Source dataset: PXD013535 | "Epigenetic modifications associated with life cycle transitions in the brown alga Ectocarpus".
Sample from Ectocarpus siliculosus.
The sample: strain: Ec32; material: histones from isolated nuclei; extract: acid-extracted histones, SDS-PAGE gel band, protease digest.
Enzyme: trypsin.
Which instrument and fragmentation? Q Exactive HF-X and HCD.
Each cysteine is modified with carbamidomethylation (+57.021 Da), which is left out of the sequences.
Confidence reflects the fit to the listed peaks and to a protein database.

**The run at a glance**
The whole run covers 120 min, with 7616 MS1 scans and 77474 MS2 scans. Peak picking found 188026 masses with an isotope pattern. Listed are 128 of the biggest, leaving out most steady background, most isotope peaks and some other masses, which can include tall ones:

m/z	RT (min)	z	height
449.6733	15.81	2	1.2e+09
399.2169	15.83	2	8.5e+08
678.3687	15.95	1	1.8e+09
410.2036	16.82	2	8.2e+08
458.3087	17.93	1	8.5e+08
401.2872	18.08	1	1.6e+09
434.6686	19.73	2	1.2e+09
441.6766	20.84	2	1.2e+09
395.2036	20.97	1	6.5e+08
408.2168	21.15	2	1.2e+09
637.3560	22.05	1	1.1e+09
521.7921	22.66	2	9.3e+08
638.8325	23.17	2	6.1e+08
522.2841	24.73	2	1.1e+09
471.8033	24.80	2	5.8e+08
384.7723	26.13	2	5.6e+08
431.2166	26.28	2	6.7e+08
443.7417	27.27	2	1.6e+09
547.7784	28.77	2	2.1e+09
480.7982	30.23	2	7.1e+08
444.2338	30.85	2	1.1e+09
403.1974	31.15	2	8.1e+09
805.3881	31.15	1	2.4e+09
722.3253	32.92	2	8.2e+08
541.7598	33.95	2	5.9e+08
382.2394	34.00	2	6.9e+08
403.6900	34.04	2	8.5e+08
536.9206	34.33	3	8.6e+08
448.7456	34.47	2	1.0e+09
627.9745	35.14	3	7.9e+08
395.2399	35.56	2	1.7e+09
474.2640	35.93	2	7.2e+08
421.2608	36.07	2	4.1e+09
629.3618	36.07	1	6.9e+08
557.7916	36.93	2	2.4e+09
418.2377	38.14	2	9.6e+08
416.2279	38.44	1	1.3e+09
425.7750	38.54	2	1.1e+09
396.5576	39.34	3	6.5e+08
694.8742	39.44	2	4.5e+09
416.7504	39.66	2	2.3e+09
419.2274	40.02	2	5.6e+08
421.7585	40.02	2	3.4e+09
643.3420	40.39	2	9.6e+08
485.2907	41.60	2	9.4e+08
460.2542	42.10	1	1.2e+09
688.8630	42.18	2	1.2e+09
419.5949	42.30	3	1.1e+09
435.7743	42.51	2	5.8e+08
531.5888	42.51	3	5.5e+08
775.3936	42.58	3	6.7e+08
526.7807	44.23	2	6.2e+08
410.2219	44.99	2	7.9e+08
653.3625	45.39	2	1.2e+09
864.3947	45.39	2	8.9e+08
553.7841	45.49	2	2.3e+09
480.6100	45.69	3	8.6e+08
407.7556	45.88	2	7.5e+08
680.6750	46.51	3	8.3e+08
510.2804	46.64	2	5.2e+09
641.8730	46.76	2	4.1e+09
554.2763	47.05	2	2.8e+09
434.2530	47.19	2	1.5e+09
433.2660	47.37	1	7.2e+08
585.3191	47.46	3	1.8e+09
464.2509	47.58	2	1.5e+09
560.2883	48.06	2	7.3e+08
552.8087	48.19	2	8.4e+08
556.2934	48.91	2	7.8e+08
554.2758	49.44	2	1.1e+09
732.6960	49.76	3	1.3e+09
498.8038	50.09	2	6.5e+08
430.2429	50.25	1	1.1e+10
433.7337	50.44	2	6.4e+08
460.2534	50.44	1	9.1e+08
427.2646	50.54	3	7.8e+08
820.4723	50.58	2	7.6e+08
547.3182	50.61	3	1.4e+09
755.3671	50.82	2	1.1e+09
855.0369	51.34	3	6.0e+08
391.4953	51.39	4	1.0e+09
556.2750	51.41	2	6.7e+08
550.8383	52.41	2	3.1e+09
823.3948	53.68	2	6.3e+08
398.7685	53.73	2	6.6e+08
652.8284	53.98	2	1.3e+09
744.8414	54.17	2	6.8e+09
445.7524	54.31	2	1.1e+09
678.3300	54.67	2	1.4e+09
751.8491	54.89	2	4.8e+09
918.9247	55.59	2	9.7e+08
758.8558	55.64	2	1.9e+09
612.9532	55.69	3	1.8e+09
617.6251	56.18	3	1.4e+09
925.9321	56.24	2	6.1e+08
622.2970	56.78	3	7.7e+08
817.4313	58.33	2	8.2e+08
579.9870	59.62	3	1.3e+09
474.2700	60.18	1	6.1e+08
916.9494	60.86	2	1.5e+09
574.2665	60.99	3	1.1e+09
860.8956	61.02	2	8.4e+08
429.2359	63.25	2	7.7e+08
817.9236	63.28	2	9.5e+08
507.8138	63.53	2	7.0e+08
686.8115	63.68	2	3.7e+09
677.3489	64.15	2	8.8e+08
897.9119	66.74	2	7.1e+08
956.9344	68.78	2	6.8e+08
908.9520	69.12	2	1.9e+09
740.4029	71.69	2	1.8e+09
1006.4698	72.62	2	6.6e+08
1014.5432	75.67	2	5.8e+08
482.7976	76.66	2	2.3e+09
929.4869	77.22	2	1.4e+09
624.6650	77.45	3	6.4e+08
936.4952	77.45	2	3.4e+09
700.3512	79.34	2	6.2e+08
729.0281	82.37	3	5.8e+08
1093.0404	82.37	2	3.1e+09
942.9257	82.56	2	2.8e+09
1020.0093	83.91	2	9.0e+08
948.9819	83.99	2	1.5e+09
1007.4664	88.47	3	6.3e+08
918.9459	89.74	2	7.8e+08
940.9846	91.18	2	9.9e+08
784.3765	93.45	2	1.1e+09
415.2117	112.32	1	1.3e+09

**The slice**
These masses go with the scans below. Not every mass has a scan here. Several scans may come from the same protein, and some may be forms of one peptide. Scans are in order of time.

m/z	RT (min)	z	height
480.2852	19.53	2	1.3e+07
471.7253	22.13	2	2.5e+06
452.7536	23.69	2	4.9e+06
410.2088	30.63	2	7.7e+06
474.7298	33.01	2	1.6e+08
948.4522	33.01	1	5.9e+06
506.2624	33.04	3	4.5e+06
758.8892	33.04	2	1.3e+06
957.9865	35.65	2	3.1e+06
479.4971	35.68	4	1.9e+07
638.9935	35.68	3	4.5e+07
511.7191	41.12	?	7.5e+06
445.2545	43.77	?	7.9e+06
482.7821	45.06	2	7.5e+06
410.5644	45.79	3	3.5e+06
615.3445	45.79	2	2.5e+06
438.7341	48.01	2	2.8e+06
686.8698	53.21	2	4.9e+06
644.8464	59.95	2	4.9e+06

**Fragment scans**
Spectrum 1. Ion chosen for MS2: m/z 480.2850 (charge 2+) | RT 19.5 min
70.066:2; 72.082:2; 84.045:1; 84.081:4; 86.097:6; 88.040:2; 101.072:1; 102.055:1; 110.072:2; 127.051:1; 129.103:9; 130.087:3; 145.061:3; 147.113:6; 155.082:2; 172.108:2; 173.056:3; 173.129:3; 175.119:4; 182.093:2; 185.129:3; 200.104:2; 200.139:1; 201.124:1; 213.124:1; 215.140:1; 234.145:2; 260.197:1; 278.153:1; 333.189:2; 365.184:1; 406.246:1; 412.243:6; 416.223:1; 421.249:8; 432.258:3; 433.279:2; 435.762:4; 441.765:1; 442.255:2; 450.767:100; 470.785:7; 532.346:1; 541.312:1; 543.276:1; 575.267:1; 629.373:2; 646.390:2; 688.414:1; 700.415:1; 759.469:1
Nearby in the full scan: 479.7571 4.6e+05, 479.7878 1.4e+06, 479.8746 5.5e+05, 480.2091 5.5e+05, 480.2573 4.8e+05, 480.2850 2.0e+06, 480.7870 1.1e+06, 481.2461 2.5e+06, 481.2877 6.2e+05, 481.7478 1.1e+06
Likeliest peptide: QAINVAKSK via the M+1 peak (85%) / something else (15%)
Peak assignments: 72.082 = imm(V), 84.045 = imm(Q-NH3), 84.081 = imm(K-NH3), 86.097 = imm(L/I), 101.072 = a(1)+, 129.103 = y(1)-H2O+, 130.087 = y(1)-NH3+, 147.113 = y(1)+, 172.108 = a(2)+, 182.093 = b(2)-H2O+, 200.104 = b(2)+, 234.145 = y(2)+, 433.279 = y(4)+, 470.785 = p-H2O++, 532.346 = y(5)+, 646.390 = y(6)+, 759.469 = y(7)+

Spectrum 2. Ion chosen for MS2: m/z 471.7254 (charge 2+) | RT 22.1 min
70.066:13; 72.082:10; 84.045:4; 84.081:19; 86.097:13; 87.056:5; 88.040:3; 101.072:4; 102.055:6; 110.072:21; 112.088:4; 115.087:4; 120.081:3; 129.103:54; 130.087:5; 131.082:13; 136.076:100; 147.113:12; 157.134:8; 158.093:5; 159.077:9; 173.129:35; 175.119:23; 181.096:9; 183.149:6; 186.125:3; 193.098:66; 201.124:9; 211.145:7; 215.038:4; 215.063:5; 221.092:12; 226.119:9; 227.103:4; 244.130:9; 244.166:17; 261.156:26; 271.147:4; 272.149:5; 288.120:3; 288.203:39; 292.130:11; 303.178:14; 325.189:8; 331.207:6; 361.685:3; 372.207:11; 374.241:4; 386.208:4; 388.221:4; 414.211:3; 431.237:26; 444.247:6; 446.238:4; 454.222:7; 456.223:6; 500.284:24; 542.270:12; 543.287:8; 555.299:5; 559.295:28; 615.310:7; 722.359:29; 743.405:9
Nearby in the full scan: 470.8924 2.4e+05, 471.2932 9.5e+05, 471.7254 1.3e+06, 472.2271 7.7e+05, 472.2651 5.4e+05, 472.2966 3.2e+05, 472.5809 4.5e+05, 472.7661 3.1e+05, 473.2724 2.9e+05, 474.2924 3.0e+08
Likeliest peptide: GYYQQGAR (99%)
Peak assignments: 84.045 = imm(Q-NH3), 101.072 = imm(Q), 112.088 = imm(R-NH3), 136.076 = imm(Y), 158.093 = y(1)-NH3+, 175.119 = y(1)+, 193.098 = a(2)+, 221.092 = b(2)+, 303.178 = y(3)+, 361.685 = y(6)++, 414.211 = y(4)-NH3+, 431.237 = y(4)+, 542.270 = y(5)-NH3+, 559.295 = y(5)+, 722.359 = y(6)+
Likely also present: TVKDPDLR [z=2] - 201.124 = b(2)+, 288.203 = y(2)+, 444.247 = b(4)+, 500.284 = y(4)+, 615.310 = y(5)+, 743.405 = y(6)+

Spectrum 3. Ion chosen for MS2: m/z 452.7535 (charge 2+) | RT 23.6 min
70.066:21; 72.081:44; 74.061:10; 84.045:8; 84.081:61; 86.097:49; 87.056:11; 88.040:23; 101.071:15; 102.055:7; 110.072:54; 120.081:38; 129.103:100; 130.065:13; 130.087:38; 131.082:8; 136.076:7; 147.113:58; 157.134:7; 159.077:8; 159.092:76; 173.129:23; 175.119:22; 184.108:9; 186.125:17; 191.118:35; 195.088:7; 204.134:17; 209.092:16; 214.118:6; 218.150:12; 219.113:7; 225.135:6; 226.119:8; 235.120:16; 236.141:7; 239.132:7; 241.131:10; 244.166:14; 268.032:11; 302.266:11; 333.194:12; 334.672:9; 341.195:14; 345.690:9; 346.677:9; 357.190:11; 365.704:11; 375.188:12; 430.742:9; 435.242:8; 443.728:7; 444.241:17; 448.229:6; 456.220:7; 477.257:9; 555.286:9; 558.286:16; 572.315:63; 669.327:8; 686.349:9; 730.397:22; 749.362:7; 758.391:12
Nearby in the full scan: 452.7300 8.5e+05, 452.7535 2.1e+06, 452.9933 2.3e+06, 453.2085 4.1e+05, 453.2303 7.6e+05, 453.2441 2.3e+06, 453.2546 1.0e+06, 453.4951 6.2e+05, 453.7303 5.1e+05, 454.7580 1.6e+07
Likeliest peptide: TRLSNWK (55%) / something else (45%)
Peak assignments: 74.061 = a(1)+, 84.081 = imm(K-NH3), 86.097 = imm(L/I), 87.056 = imm(N), 129.103 = y(1)-H2O+, 130.087 = y(1)-NH3+, 147.113 = y(1)+, 159.092 = imm(W), 241.131 = b(2)-NH3+, 333.194 = y(2)+, 444.241 = p-NH3++, 555.286 = b(5)-NH3+, 572.315 = b(5)+, 730.397 = a(6)+, 758.391 = b(6)+

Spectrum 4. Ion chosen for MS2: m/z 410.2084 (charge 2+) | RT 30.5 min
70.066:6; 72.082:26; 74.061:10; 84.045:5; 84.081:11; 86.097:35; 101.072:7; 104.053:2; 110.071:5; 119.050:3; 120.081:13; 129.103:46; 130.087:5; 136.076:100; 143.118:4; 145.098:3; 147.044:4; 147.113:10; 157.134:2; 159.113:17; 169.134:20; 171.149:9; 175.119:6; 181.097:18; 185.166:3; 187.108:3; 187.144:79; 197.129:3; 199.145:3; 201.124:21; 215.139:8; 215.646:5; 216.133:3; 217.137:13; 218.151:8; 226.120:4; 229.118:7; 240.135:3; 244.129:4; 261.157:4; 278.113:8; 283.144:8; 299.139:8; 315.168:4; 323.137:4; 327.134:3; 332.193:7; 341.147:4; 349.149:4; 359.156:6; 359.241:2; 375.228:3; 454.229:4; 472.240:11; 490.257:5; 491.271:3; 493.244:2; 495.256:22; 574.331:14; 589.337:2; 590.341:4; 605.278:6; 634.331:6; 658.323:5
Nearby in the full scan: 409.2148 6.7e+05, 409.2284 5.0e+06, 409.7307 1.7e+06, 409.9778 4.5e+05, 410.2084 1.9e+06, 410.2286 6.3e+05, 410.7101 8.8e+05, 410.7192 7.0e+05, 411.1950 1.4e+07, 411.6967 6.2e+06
Likeliest peptide: TLDDKID (25%) / something else (75%)
Peak assignments: 74.061 = a(1)+, 84.081 = imm(K-NH3), 86.097 = imm(L/I), 187.144 = a(2)+, 197.129 = b(2)-H2O+, 215.139 = b(2)+, 229.118 = y(2)-H2O+, 359.156 = internal DDK, 375.228 = y(3)+, 472.240 = y(4)-H2O+, 490.257 = y(4)+, 605.278 = y(5)+

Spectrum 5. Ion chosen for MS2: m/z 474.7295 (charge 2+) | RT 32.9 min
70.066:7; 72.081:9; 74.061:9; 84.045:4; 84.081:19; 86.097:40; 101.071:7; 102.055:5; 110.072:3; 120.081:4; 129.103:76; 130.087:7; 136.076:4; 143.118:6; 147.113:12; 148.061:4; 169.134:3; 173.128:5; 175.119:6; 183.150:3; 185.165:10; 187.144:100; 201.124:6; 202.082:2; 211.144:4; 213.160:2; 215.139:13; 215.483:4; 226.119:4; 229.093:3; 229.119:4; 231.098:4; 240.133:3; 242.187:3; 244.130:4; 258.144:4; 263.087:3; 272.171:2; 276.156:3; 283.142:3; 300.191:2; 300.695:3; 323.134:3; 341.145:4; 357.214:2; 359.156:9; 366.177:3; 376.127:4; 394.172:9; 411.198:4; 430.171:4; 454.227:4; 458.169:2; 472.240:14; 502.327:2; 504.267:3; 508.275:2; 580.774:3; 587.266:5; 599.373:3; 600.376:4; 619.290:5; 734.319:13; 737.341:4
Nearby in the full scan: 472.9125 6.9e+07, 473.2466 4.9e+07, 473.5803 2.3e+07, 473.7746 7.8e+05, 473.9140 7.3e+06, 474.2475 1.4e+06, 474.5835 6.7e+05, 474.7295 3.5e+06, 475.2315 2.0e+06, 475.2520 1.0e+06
Likeliest peptide: TLDDKIDE (99%)
Peak assignments: 74.061 = a(1)+, 84.045 = imm(E-H2O), 84.081 = imm(K-NH3), 86.097 = imm(L/I), 102.055 = imm(E), 148.061 = y(1)+, 187.144 = a(2)+, 215.139 = b(2)+, 263.087 = y(2)+, 357.214 = internal DKI, 359.156 = internal DDK, 472.240 = internal LDDK, 504.267 = y(4)+, 619.290 = y(5)+, 734.319 = y(6)+

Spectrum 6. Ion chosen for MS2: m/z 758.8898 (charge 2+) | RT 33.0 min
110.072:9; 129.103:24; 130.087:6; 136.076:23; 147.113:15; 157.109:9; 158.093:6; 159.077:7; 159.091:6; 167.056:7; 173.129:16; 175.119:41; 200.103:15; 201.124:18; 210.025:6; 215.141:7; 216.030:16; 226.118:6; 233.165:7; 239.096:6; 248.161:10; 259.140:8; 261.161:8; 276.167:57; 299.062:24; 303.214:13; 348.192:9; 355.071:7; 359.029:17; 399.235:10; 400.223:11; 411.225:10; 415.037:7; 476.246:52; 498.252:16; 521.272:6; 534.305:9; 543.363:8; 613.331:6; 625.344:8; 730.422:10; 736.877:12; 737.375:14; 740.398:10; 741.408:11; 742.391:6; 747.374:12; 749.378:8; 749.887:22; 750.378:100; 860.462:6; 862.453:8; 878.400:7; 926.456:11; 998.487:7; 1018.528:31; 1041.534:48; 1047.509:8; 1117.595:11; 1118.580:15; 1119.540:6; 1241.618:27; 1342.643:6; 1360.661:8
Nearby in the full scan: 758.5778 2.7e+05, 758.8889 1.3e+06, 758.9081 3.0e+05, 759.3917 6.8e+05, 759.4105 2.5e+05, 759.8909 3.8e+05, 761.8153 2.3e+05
Likeliest peptide: RLEAAGLTNDAETR (90%)
Peak assignments: 157.109 = y(1)-H2O+, 158.093 = y(1)-NH3+, 175.119 = y(1)+, 200.103 = internal AAG, 215.141 = internal LT, 259.140 = y(2)-NH3+, 276.167 = y(2)+, 399.235 = b(3)+, 476.246 = y(4)+, 521.272 = b(10)++, 749.887 = p-H2O++, 750.378 = p-NH3++, 1041.534 = b(10)+, 1047.509 = y(10)+, 1241.618 = b(12)+, 1360.661 = y(13)+

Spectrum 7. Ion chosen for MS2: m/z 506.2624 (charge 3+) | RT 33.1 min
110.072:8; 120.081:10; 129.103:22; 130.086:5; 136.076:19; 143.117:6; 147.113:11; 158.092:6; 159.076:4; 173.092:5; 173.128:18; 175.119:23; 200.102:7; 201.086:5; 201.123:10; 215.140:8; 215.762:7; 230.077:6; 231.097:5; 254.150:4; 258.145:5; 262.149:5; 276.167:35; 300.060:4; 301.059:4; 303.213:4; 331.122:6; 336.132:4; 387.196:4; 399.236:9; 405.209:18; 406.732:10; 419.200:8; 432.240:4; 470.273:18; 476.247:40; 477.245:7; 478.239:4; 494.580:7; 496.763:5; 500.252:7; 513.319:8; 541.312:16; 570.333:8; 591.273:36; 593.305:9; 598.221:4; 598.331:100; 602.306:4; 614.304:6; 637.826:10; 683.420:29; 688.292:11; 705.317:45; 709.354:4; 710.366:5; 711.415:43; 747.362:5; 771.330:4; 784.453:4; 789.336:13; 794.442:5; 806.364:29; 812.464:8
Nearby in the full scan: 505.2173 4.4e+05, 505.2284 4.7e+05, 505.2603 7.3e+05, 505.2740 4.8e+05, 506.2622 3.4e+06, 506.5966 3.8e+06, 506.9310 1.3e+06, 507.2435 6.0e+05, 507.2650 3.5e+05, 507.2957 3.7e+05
The same neutral mass as scan 6, in a different charge state and at about the same time. The peaks in common include scan 6's b(3)+, y(1)+, y(2)+ and y(4)+.
Likeliest peptide: RLEAAGLTNDAETR (99%)
Peak assignments: 158.092 = y(1)-NH3+, 173.092 = internal EA-CO, 175.119 = y(1)+, 200.102 = internal AAG, 201.086 = internal EA, 215.140 = internal LT, 230.077 = internal ND, 231.097 = internal ET, 276.167 = y(2)+, 387.196 = y(3)-H2O+, 399.236 = b(3)+, 405.209 = y(3)+, 406.732 = b(8)++, 470.273 = b(4)+, 476.247 = y(4)+, 541.312 = b(5)+, 570.333 = a(6)+, 591.273 = y(5)+, 598.331 = b(6)+, 683.420 = a(7)+, 688.292 = y(6)-NH3+, 705.317 = y(6)+, 711.415 = b(7)+, 789.336 = y(7)-NH3+, 806.364 = y(7)+, 812.464 = b(8)+

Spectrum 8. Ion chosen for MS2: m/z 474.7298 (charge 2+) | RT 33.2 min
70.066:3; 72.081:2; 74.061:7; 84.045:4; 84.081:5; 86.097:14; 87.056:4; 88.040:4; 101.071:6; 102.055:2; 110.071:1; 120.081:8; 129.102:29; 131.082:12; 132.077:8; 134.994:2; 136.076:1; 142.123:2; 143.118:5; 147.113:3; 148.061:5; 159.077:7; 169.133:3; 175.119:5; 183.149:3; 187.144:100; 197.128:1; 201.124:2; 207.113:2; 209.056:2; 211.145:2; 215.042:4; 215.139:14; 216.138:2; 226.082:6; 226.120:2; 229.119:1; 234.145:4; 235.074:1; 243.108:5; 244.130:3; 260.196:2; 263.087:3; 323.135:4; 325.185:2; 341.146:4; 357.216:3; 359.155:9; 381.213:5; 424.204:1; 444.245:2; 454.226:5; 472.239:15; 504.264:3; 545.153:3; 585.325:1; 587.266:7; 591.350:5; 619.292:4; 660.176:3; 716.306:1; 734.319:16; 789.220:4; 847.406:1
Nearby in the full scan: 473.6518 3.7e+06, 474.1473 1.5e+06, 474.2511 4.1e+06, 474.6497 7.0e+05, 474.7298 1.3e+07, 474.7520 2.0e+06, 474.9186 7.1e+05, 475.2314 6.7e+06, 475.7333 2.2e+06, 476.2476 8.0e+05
Same precursor as scan 5 and at about the same time. Shared peaks include that scan's b(2)+, y(1)+, y(2)+, y(4)+, y(5)+ and y(6)+.
Likeliest peptide: TLDDKIDE (99%)
Peak assignments: 74.061 = a(1)+, 84.045 = imm(E-H2O), 84.081 = imm(K-NH3), 86.097 = imm(L/I), 88.040 = imm(D), 102.055 = imm(E), 148.061 = y(1)+, 187.144 = a(2)+, 197.128 = b(2)-H2O+, 201.124 = internal LD-CO, 215.139 = b(2)+, 229.119 = internal LD, 244.130 = internal DK, 263.087 = y(2)+, 357.216 = internal DKI, 359.155 = internal DDK, 424.204 = y(7)++, 472.239 = internal LDDK, 504.264 = y(4)+, 619.292 = y(5)+, 716.306 = y(6)-H2O+, 734.319 = y(6)+, 847.406 = y(7)+

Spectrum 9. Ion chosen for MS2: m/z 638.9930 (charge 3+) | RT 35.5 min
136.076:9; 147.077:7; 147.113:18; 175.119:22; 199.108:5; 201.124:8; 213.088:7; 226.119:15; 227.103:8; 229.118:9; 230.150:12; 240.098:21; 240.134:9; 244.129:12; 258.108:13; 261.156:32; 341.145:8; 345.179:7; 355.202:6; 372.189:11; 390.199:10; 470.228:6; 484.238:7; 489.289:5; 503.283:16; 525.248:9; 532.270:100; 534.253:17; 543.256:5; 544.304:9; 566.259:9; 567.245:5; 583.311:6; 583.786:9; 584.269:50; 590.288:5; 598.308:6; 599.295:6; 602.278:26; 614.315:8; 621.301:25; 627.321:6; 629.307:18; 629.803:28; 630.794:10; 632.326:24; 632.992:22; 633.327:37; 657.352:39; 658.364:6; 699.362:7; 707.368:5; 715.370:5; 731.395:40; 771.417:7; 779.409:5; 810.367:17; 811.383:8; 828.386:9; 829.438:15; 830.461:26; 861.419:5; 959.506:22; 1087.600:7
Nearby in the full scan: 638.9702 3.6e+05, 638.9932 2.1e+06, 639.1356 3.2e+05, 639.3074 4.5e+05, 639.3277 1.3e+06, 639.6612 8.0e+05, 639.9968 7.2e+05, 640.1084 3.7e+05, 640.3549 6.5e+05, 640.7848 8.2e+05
Likeliest peptide: EQTKDPEKEVVEIENK (99%)
Peak assignments: 147.113 = y(1)+, 199.108 = internal PE-CO, 201.124 = internal EV-CO, 213.088 = internal DP, 227.103 = internal PE, 229.118 = internal EV, 230.150 = internal TK, 240.098 = b(2)-H2O+, 244.129 = b(4)++, 258.108 = b(2)+, 261.156 = y(2)+, 341.145 = b(3)-H2O+, 345.179 = internal TKD, 372.189 = y(3)-H2O+, 390.199 = y(3)+, 470.228 = b(4)-NH3+, 484.238 = internal PEKE, 503.283 = y(4)+, 534.253 = b(9)-H2O++, 543.256 = b(9)++, 544.304 = y(9)++, 583.311 = internal PEKEV, 583.786 = b(10)-H2O++, 584.269 = b(5)-H2O+, 602.278 = b(5)+, 614.315 = y(5)-H2O+, 632.326 = y(5)+, 632.992 = p-H2O+++, 633.327 = p-H2O+++ isotope, 657.352 = y(11)++, 731.395 = y(6)+, 810.367 = b(7)-H2O+, 829.438 = y(14)++, 830.461 = y(7)+, 959.506 = y(8)+, 1087.600 = y(9)+

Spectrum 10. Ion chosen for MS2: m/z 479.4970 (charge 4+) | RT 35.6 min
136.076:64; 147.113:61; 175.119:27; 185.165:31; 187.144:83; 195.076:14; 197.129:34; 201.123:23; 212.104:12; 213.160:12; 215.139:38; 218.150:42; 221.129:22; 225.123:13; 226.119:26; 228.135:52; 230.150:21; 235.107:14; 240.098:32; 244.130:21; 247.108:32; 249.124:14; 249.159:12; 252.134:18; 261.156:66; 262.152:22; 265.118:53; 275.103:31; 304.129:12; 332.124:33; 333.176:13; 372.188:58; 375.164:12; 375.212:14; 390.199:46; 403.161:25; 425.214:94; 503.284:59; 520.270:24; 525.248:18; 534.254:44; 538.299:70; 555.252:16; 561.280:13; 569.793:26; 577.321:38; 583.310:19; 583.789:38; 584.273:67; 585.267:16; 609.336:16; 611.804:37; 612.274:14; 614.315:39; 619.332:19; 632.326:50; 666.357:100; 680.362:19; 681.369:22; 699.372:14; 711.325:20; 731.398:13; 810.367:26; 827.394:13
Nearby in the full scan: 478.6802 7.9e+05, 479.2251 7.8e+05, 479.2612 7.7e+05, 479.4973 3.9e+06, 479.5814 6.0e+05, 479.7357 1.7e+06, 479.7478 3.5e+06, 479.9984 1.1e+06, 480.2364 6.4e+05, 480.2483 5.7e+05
Same neutral mass as scan 9, in a different charge state and at about the same time. Shared peaks include scan 9's b(4)++, y(1)+, y(2)+, y(3)+, y(4)+, y(5)+ and y(6)+.
Likeliest peptide: EQTKDPEKEVVEIENK (90%)
Peak assignments: 147.113 = y(1)+, 240.098 = b(2)-H2O+, 244.130 = b(4)++, 261.156 = y(2)+, 372.188 = y(3)-H2O+, 390.199 = y(3)+, 503.284 = y(4)+, 534.254 = b(9)-H2O++, 583.310 = internal PEKEV, 583.789 = b(10)-H2O++, 584.273 = b(5)-H2O+, 614.315 = y(5)-H2O+, 632.326 = y(5)+, 731.398 = y(6)+, 810.367 = b(7)-H2O+

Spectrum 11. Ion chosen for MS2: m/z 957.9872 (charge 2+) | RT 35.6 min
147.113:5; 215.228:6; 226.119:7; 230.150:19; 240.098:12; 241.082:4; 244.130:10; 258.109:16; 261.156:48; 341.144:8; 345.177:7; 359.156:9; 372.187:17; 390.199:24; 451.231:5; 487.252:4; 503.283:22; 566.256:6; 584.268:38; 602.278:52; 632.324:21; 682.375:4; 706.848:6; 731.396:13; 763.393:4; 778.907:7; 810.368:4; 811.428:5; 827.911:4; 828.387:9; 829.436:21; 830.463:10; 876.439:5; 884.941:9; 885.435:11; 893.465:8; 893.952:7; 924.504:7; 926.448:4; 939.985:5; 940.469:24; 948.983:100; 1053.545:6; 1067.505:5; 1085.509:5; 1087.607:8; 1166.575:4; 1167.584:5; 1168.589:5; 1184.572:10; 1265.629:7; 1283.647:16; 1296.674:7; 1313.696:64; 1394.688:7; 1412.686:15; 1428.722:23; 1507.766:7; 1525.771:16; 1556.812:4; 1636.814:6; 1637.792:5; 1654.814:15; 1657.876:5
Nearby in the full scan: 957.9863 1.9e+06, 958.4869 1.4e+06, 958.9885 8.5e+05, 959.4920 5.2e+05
Same neutral mass as scan 10, at another charge and at about the same time. The peaks in common include scan 10's y(1)+, y(2)+, y(3)+, y(4)+, y(5)+ and y(6)+.
Likeliest peptide: EQTKDPEKEVVEIENK (99%)
Peak assignments: 147.113 = y(1)+, 230.150 = internal TK, 240.098 = b(2)-H2O+, 241.082 = b(2)-NH3+, 244.130 = y(2)-NH3+, 258.109 = b(2)+, 261.156 = y(2)+, 341.144 = b(3)-H2O+, 345.177 = internal TKD, 359.156 = b(3)+, 372.187 = y(3)-H2O+, 390.199 = y(3)+, 487.252 = b(4)+, 503.283 = y(4)+, 584.268 = b(5)-H2O+, 602.278 = b(5)+, 632.324 = y(5)+, 682.375 = internal PEKEVV, 706.848 = b(12)++, 731.396 = y(6)+, 763.393 = b(13)++, 778.907 = y(13)++, 810.368 = b(7)-H2O+, 827.911 = b(14)++, 829.436 = y(14)++, 830.463 = y(7)+, 884.941 = b(15)++, 885.435 = b(15)++ isotope, 893.465 = y(15)++, 948.983 = p-H2O++, 1067.505 = b(9)-H2O+, 1085.509 = b(9)+, 1087.607 = y(9)+, 1166.575 = b(10)-H2O+, 1167.584 = b(10)-H2O+ isotope, 1168.589 = b(10)-H2O+ 2nd isotope, 1184.572 = b(10)+, 1265.629 = b(11)-H2O+, 1283.647 = b(11)+, 1296.674 = y(11)-NH3+, 1313.696 = y(11)+, 1394.688 = b(12)-H2O+, 1412.686 = b(12)+, 1428.722 = y(12)+, 1507.766 = b(13)-H2O+, 1525.771 = b(13)+, 1556.812 = y(13)+, 1636.814 = b(14)-H2O+, 1637.792 = b(14)-NH3+, 1654.814 = b(14)+, 1657.876 = y(14)+

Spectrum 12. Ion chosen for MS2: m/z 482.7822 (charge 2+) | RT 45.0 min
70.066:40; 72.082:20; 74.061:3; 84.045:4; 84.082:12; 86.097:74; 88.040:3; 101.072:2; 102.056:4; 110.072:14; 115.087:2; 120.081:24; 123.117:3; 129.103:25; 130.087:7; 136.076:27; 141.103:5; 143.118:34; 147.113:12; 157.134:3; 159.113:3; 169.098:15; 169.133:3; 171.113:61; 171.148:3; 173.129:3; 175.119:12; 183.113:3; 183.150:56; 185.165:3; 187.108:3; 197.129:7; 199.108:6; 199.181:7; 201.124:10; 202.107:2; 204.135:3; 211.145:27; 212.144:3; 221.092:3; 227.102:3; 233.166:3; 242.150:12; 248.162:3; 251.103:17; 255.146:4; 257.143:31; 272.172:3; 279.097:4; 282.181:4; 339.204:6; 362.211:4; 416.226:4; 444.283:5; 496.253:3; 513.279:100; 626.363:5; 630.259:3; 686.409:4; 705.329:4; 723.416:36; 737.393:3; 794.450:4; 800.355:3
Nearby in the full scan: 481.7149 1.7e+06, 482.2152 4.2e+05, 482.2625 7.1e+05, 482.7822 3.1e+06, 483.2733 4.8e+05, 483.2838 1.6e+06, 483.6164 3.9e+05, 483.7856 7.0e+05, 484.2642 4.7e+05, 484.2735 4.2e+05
Likeliest peptide: GLAPIPGSPR (99%)
Peak assignments: 70.066 = imm(P), 86.097 = imm(L/I), 141.103 = internal AP-CO, 143.118 = a(2)+, 169.098 = internal AP, 171.113 = b(2)+, 175.119 = y(1)+, 183.150 = internal PI-CO, 211.145 = internal PI, 242.150 = b(3)+, 255.146 = y(2)-NH3+, 257.143 = y(5)++, 272.172 = y(2)+, 282.181 = internal LAP, 339.204 = b(4)+, 362.211 = y(7)++, 416.226 = y(4)+, 496.253 = y(5)-NH3+, 513.279 = y(5)+, 626.363 = y(6)+, 723.416 = y(7)+, 794.450 = y(8)+

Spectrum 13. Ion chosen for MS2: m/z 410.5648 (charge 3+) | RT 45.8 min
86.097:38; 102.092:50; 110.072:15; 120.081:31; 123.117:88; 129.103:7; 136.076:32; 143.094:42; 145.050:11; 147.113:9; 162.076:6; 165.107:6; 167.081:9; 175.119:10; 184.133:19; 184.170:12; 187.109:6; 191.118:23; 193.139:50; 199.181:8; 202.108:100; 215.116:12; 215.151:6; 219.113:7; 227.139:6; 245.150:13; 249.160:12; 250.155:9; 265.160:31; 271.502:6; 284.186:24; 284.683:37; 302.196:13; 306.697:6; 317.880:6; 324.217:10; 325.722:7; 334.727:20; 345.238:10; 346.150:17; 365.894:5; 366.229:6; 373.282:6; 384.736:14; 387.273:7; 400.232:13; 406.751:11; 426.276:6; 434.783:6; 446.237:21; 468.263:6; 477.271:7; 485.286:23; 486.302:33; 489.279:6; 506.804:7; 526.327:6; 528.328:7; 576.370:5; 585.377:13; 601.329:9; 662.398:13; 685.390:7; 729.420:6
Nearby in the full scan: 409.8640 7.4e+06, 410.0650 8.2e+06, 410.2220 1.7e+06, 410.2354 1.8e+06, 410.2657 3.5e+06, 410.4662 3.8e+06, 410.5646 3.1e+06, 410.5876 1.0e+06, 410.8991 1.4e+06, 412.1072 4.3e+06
Likeliest peptide: IYPGHGIVFAR (90%)
Peak assignments: 86.097 = imm(L/I), 110.072 = imm(H), 120.081 = imm(F), 136.076 = imm(Y), 175.119 = y(1)+, 249.160 = a(2)+, 400.232 = y(7)++, 477.271 = y(9)++, 662.398 = y(6)+

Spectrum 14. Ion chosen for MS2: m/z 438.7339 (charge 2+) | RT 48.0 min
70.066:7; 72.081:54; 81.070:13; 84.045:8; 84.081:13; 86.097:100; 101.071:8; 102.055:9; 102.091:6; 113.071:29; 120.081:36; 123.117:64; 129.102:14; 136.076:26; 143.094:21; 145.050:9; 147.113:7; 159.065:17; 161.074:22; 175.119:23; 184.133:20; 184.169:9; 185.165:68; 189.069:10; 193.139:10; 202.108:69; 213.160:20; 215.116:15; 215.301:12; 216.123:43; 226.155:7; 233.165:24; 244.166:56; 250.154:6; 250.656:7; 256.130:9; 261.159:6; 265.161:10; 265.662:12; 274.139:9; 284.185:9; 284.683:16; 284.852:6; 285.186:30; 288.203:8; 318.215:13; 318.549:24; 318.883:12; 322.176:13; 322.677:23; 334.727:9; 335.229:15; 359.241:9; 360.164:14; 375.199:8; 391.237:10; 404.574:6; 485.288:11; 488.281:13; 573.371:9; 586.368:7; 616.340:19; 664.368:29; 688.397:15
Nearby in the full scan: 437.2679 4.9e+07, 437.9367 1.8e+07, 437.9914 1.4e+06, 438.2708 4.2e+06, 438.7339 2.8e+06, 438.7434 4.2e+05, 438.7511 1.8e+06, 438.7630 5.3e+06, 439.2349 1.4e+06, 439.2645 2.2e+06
Likeliest peptide: GMDTLLAR (95%)
Peak assignments: 86.097 = imm(L/I), 161.074 = a(2)+, 175.119 = y(1)+, 189.069 = b(2)+, 359.241 = y(3)+, 573.371 = y(5)+, 688.397 = y(6)+

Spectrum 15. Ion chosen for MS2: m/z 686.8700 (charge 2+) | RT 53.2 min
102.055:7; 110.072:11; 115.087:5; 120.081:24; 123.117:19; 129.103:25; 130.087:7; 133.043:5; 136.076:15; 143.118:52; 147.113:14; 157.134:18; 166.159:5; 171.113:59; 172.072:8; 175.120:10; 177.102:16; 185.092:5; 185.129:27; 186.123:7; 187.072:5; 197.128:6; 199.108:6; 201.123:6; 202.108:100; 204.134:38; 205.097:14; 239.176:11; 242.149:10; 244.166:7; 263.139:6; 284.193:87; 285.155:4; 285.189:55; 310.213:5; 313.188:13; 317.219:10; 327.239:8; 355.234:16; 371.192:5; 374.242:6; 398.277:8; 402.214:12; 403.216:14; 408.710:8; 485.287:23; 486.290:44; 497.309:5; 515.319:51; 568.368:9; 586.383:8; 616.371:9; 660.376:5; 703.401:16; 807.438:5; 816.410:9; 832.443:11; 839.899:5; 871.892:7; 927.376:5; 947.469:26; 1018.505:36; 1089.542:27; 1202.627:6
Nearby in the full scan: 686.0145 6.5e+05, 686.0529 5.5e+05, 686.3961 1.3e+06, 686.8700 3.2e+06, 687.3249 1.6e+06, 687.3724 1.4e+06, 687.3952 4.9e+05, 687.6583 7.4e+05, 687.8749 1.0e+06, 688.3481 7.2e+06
Likeliest peptide: GILAADESTPTIGK (99%)
Peak assignments: 102.055 = imm(E), 129.103 = y(1)-H2O+, 130.087 = y(1)-NH3+, 143.118 = a(2)+, 147.113 = y(1)+, 157.134 = internal LA-CO, 171.113 = b(2)+, 185.129 = internal LA, 186.123 = y(2)-H2O+, 187.072 = internal AD, 199.108 = internal TP, 204.134 = y(2)+, 317.219 = y(3)+, 327.239 = a(4)+, 355.234 = b(4)+, 371.192 = internal LAAD, 497.309 = y(5)-H2O+, 515.319 = y(5)+, 616.371 = y(6)+, 703.401 = y(7)+, 832.443 = y(8)+, 947.469 = y(9)+, 1018.505 = y(10)+, 1089.542 = y(11)+, 1202.627 = y(12)+

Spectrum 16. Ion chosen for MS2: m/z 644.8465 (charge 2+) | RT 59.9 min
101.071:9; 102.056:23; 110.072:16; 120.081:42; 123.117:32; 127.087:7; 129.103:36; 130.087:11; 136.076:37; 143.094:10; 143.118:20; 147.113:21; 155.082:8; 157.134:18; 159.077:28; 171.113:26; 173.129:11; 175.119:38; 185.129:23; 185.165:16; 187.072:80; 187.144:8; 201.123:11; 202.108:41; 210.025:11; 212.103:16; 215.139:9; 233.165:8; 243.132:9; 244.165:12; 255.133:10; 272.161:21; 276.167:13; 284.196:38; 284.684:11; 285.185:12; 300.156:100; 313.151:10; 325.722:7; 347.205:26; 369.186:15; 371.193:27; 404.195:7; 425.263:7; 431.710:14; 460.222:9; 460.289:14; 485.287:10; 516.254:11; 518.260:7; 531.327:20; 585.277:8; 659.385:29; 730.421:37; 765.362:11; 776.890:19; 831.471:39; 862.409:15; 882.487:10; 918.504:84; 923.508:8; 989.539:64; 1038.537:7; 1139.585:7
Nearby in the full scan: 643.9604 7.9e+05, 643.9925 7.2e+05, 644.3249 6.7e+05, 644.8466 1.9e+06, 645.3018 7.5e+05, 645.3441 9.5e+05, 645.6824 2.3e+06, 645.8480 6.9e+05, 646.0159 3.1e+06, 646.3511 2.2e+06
Likeliest peptide: DALASTAQALATR (99%)
Peak assignments: 101.071 = imm(Q), 157.134 = internal AL-CO, 159.077 = a(2)+, 175.119 = y(1)+, 185.129 = internal AL, 187.072 = b(2)+, 272.161 = a(3)+, 276.167 = y(2)+, 300.156 = b(3)+, 347.205 = y(3)+, 371.193 = b(4)+, 460.289 = y(4)+, 531.327 = y(5)+, 659.385 = y(6)+, 730.421 = y(7)+, 831.471 = y(8)+, 918.504 = y(9)+, 989.539 = y(10)+

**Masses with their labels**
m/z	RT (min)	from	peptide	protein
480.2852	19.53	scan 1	QAINVAKSK via the M+1 peak	Large ribosomal subunit protein bL32c (D1J6Z0)
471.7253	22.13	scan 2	GYYQQGAR	FBA1
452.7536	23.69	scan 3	TRLSNWK (uncertain)	Large ribosomal subunit protein bL32c (D1J6Z0), if the peptide is right
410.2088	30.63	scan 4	TLDDKID (only a guess)	Large ribosomal subunit protein bL32c (D1J6Z0), if the peptide is right
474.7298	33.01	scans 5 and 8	TLDDKIDE	Large ribosomal subunit protein bL32c (D1J6Z0)
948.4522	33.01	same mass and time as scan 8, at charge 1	TLDDKIDE	Large ribosomal subunit protein bL32c (D1J6Z0)
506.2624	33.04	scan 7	RLEAAGLTNDAETR	FBA1
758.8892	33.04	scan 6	RLEAAGLTNDAETR	FBA1
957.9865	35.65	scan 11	EQTKDPEKEVVEIENK	Large ribosomal subunit protein bL32c (D1J6Z0)
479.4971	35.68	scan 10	EQTKDPEKEVVEIENK	Large ribosomal subunit protein bL32c (D1J6Z0)
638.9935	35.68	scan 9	EQTKDPEKEVVEIENK	Large ribosomal subunit protein bL32c (D1J6Z0)
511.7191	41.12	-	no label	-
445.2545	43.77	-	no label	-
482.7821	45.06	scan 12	GLAPIPGSPR	FBA1
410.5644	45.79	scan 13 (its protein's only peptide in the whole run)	IYPGHGIVFAR	Large ribosomal subunit protein eL24-related N-terminal domain-containing protein (D7FZ76) (rests on one peptide)
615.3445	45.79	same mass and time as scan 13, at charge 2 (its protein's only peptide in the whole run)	IYPGHGIVFAR	Large ribosomal subunit protein eL24-related N-terminal domain-containing protein (D7FZ76) (rests on one peptide)
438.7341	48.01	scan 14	GMDTLLAR	FBA1
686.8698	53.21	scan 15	GILAADESTPTIGK	FBA1
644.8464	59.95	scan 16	DALASTAQALATR	FBA1

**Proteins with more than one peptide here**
- Scans 1, 5, 8, 9, 10 and 11: 3 peptides of Large ribosomal subunit protein bL32c (rpl32_1, D1J6Z0). These scans cover residues 30-38, 46-61 and 65-72 of its 72 residues. Scans 3 and 4 may belong here too.
- Scans 2, 6, 7, 12, 14, 15 and 16: 6 peptides of fructose-bisphosphate aldolase (FBA1, D7G0N7). These scans cover residues 20-32, 35-62, 117-126, 132-139 and 142-149 of its 380 residues.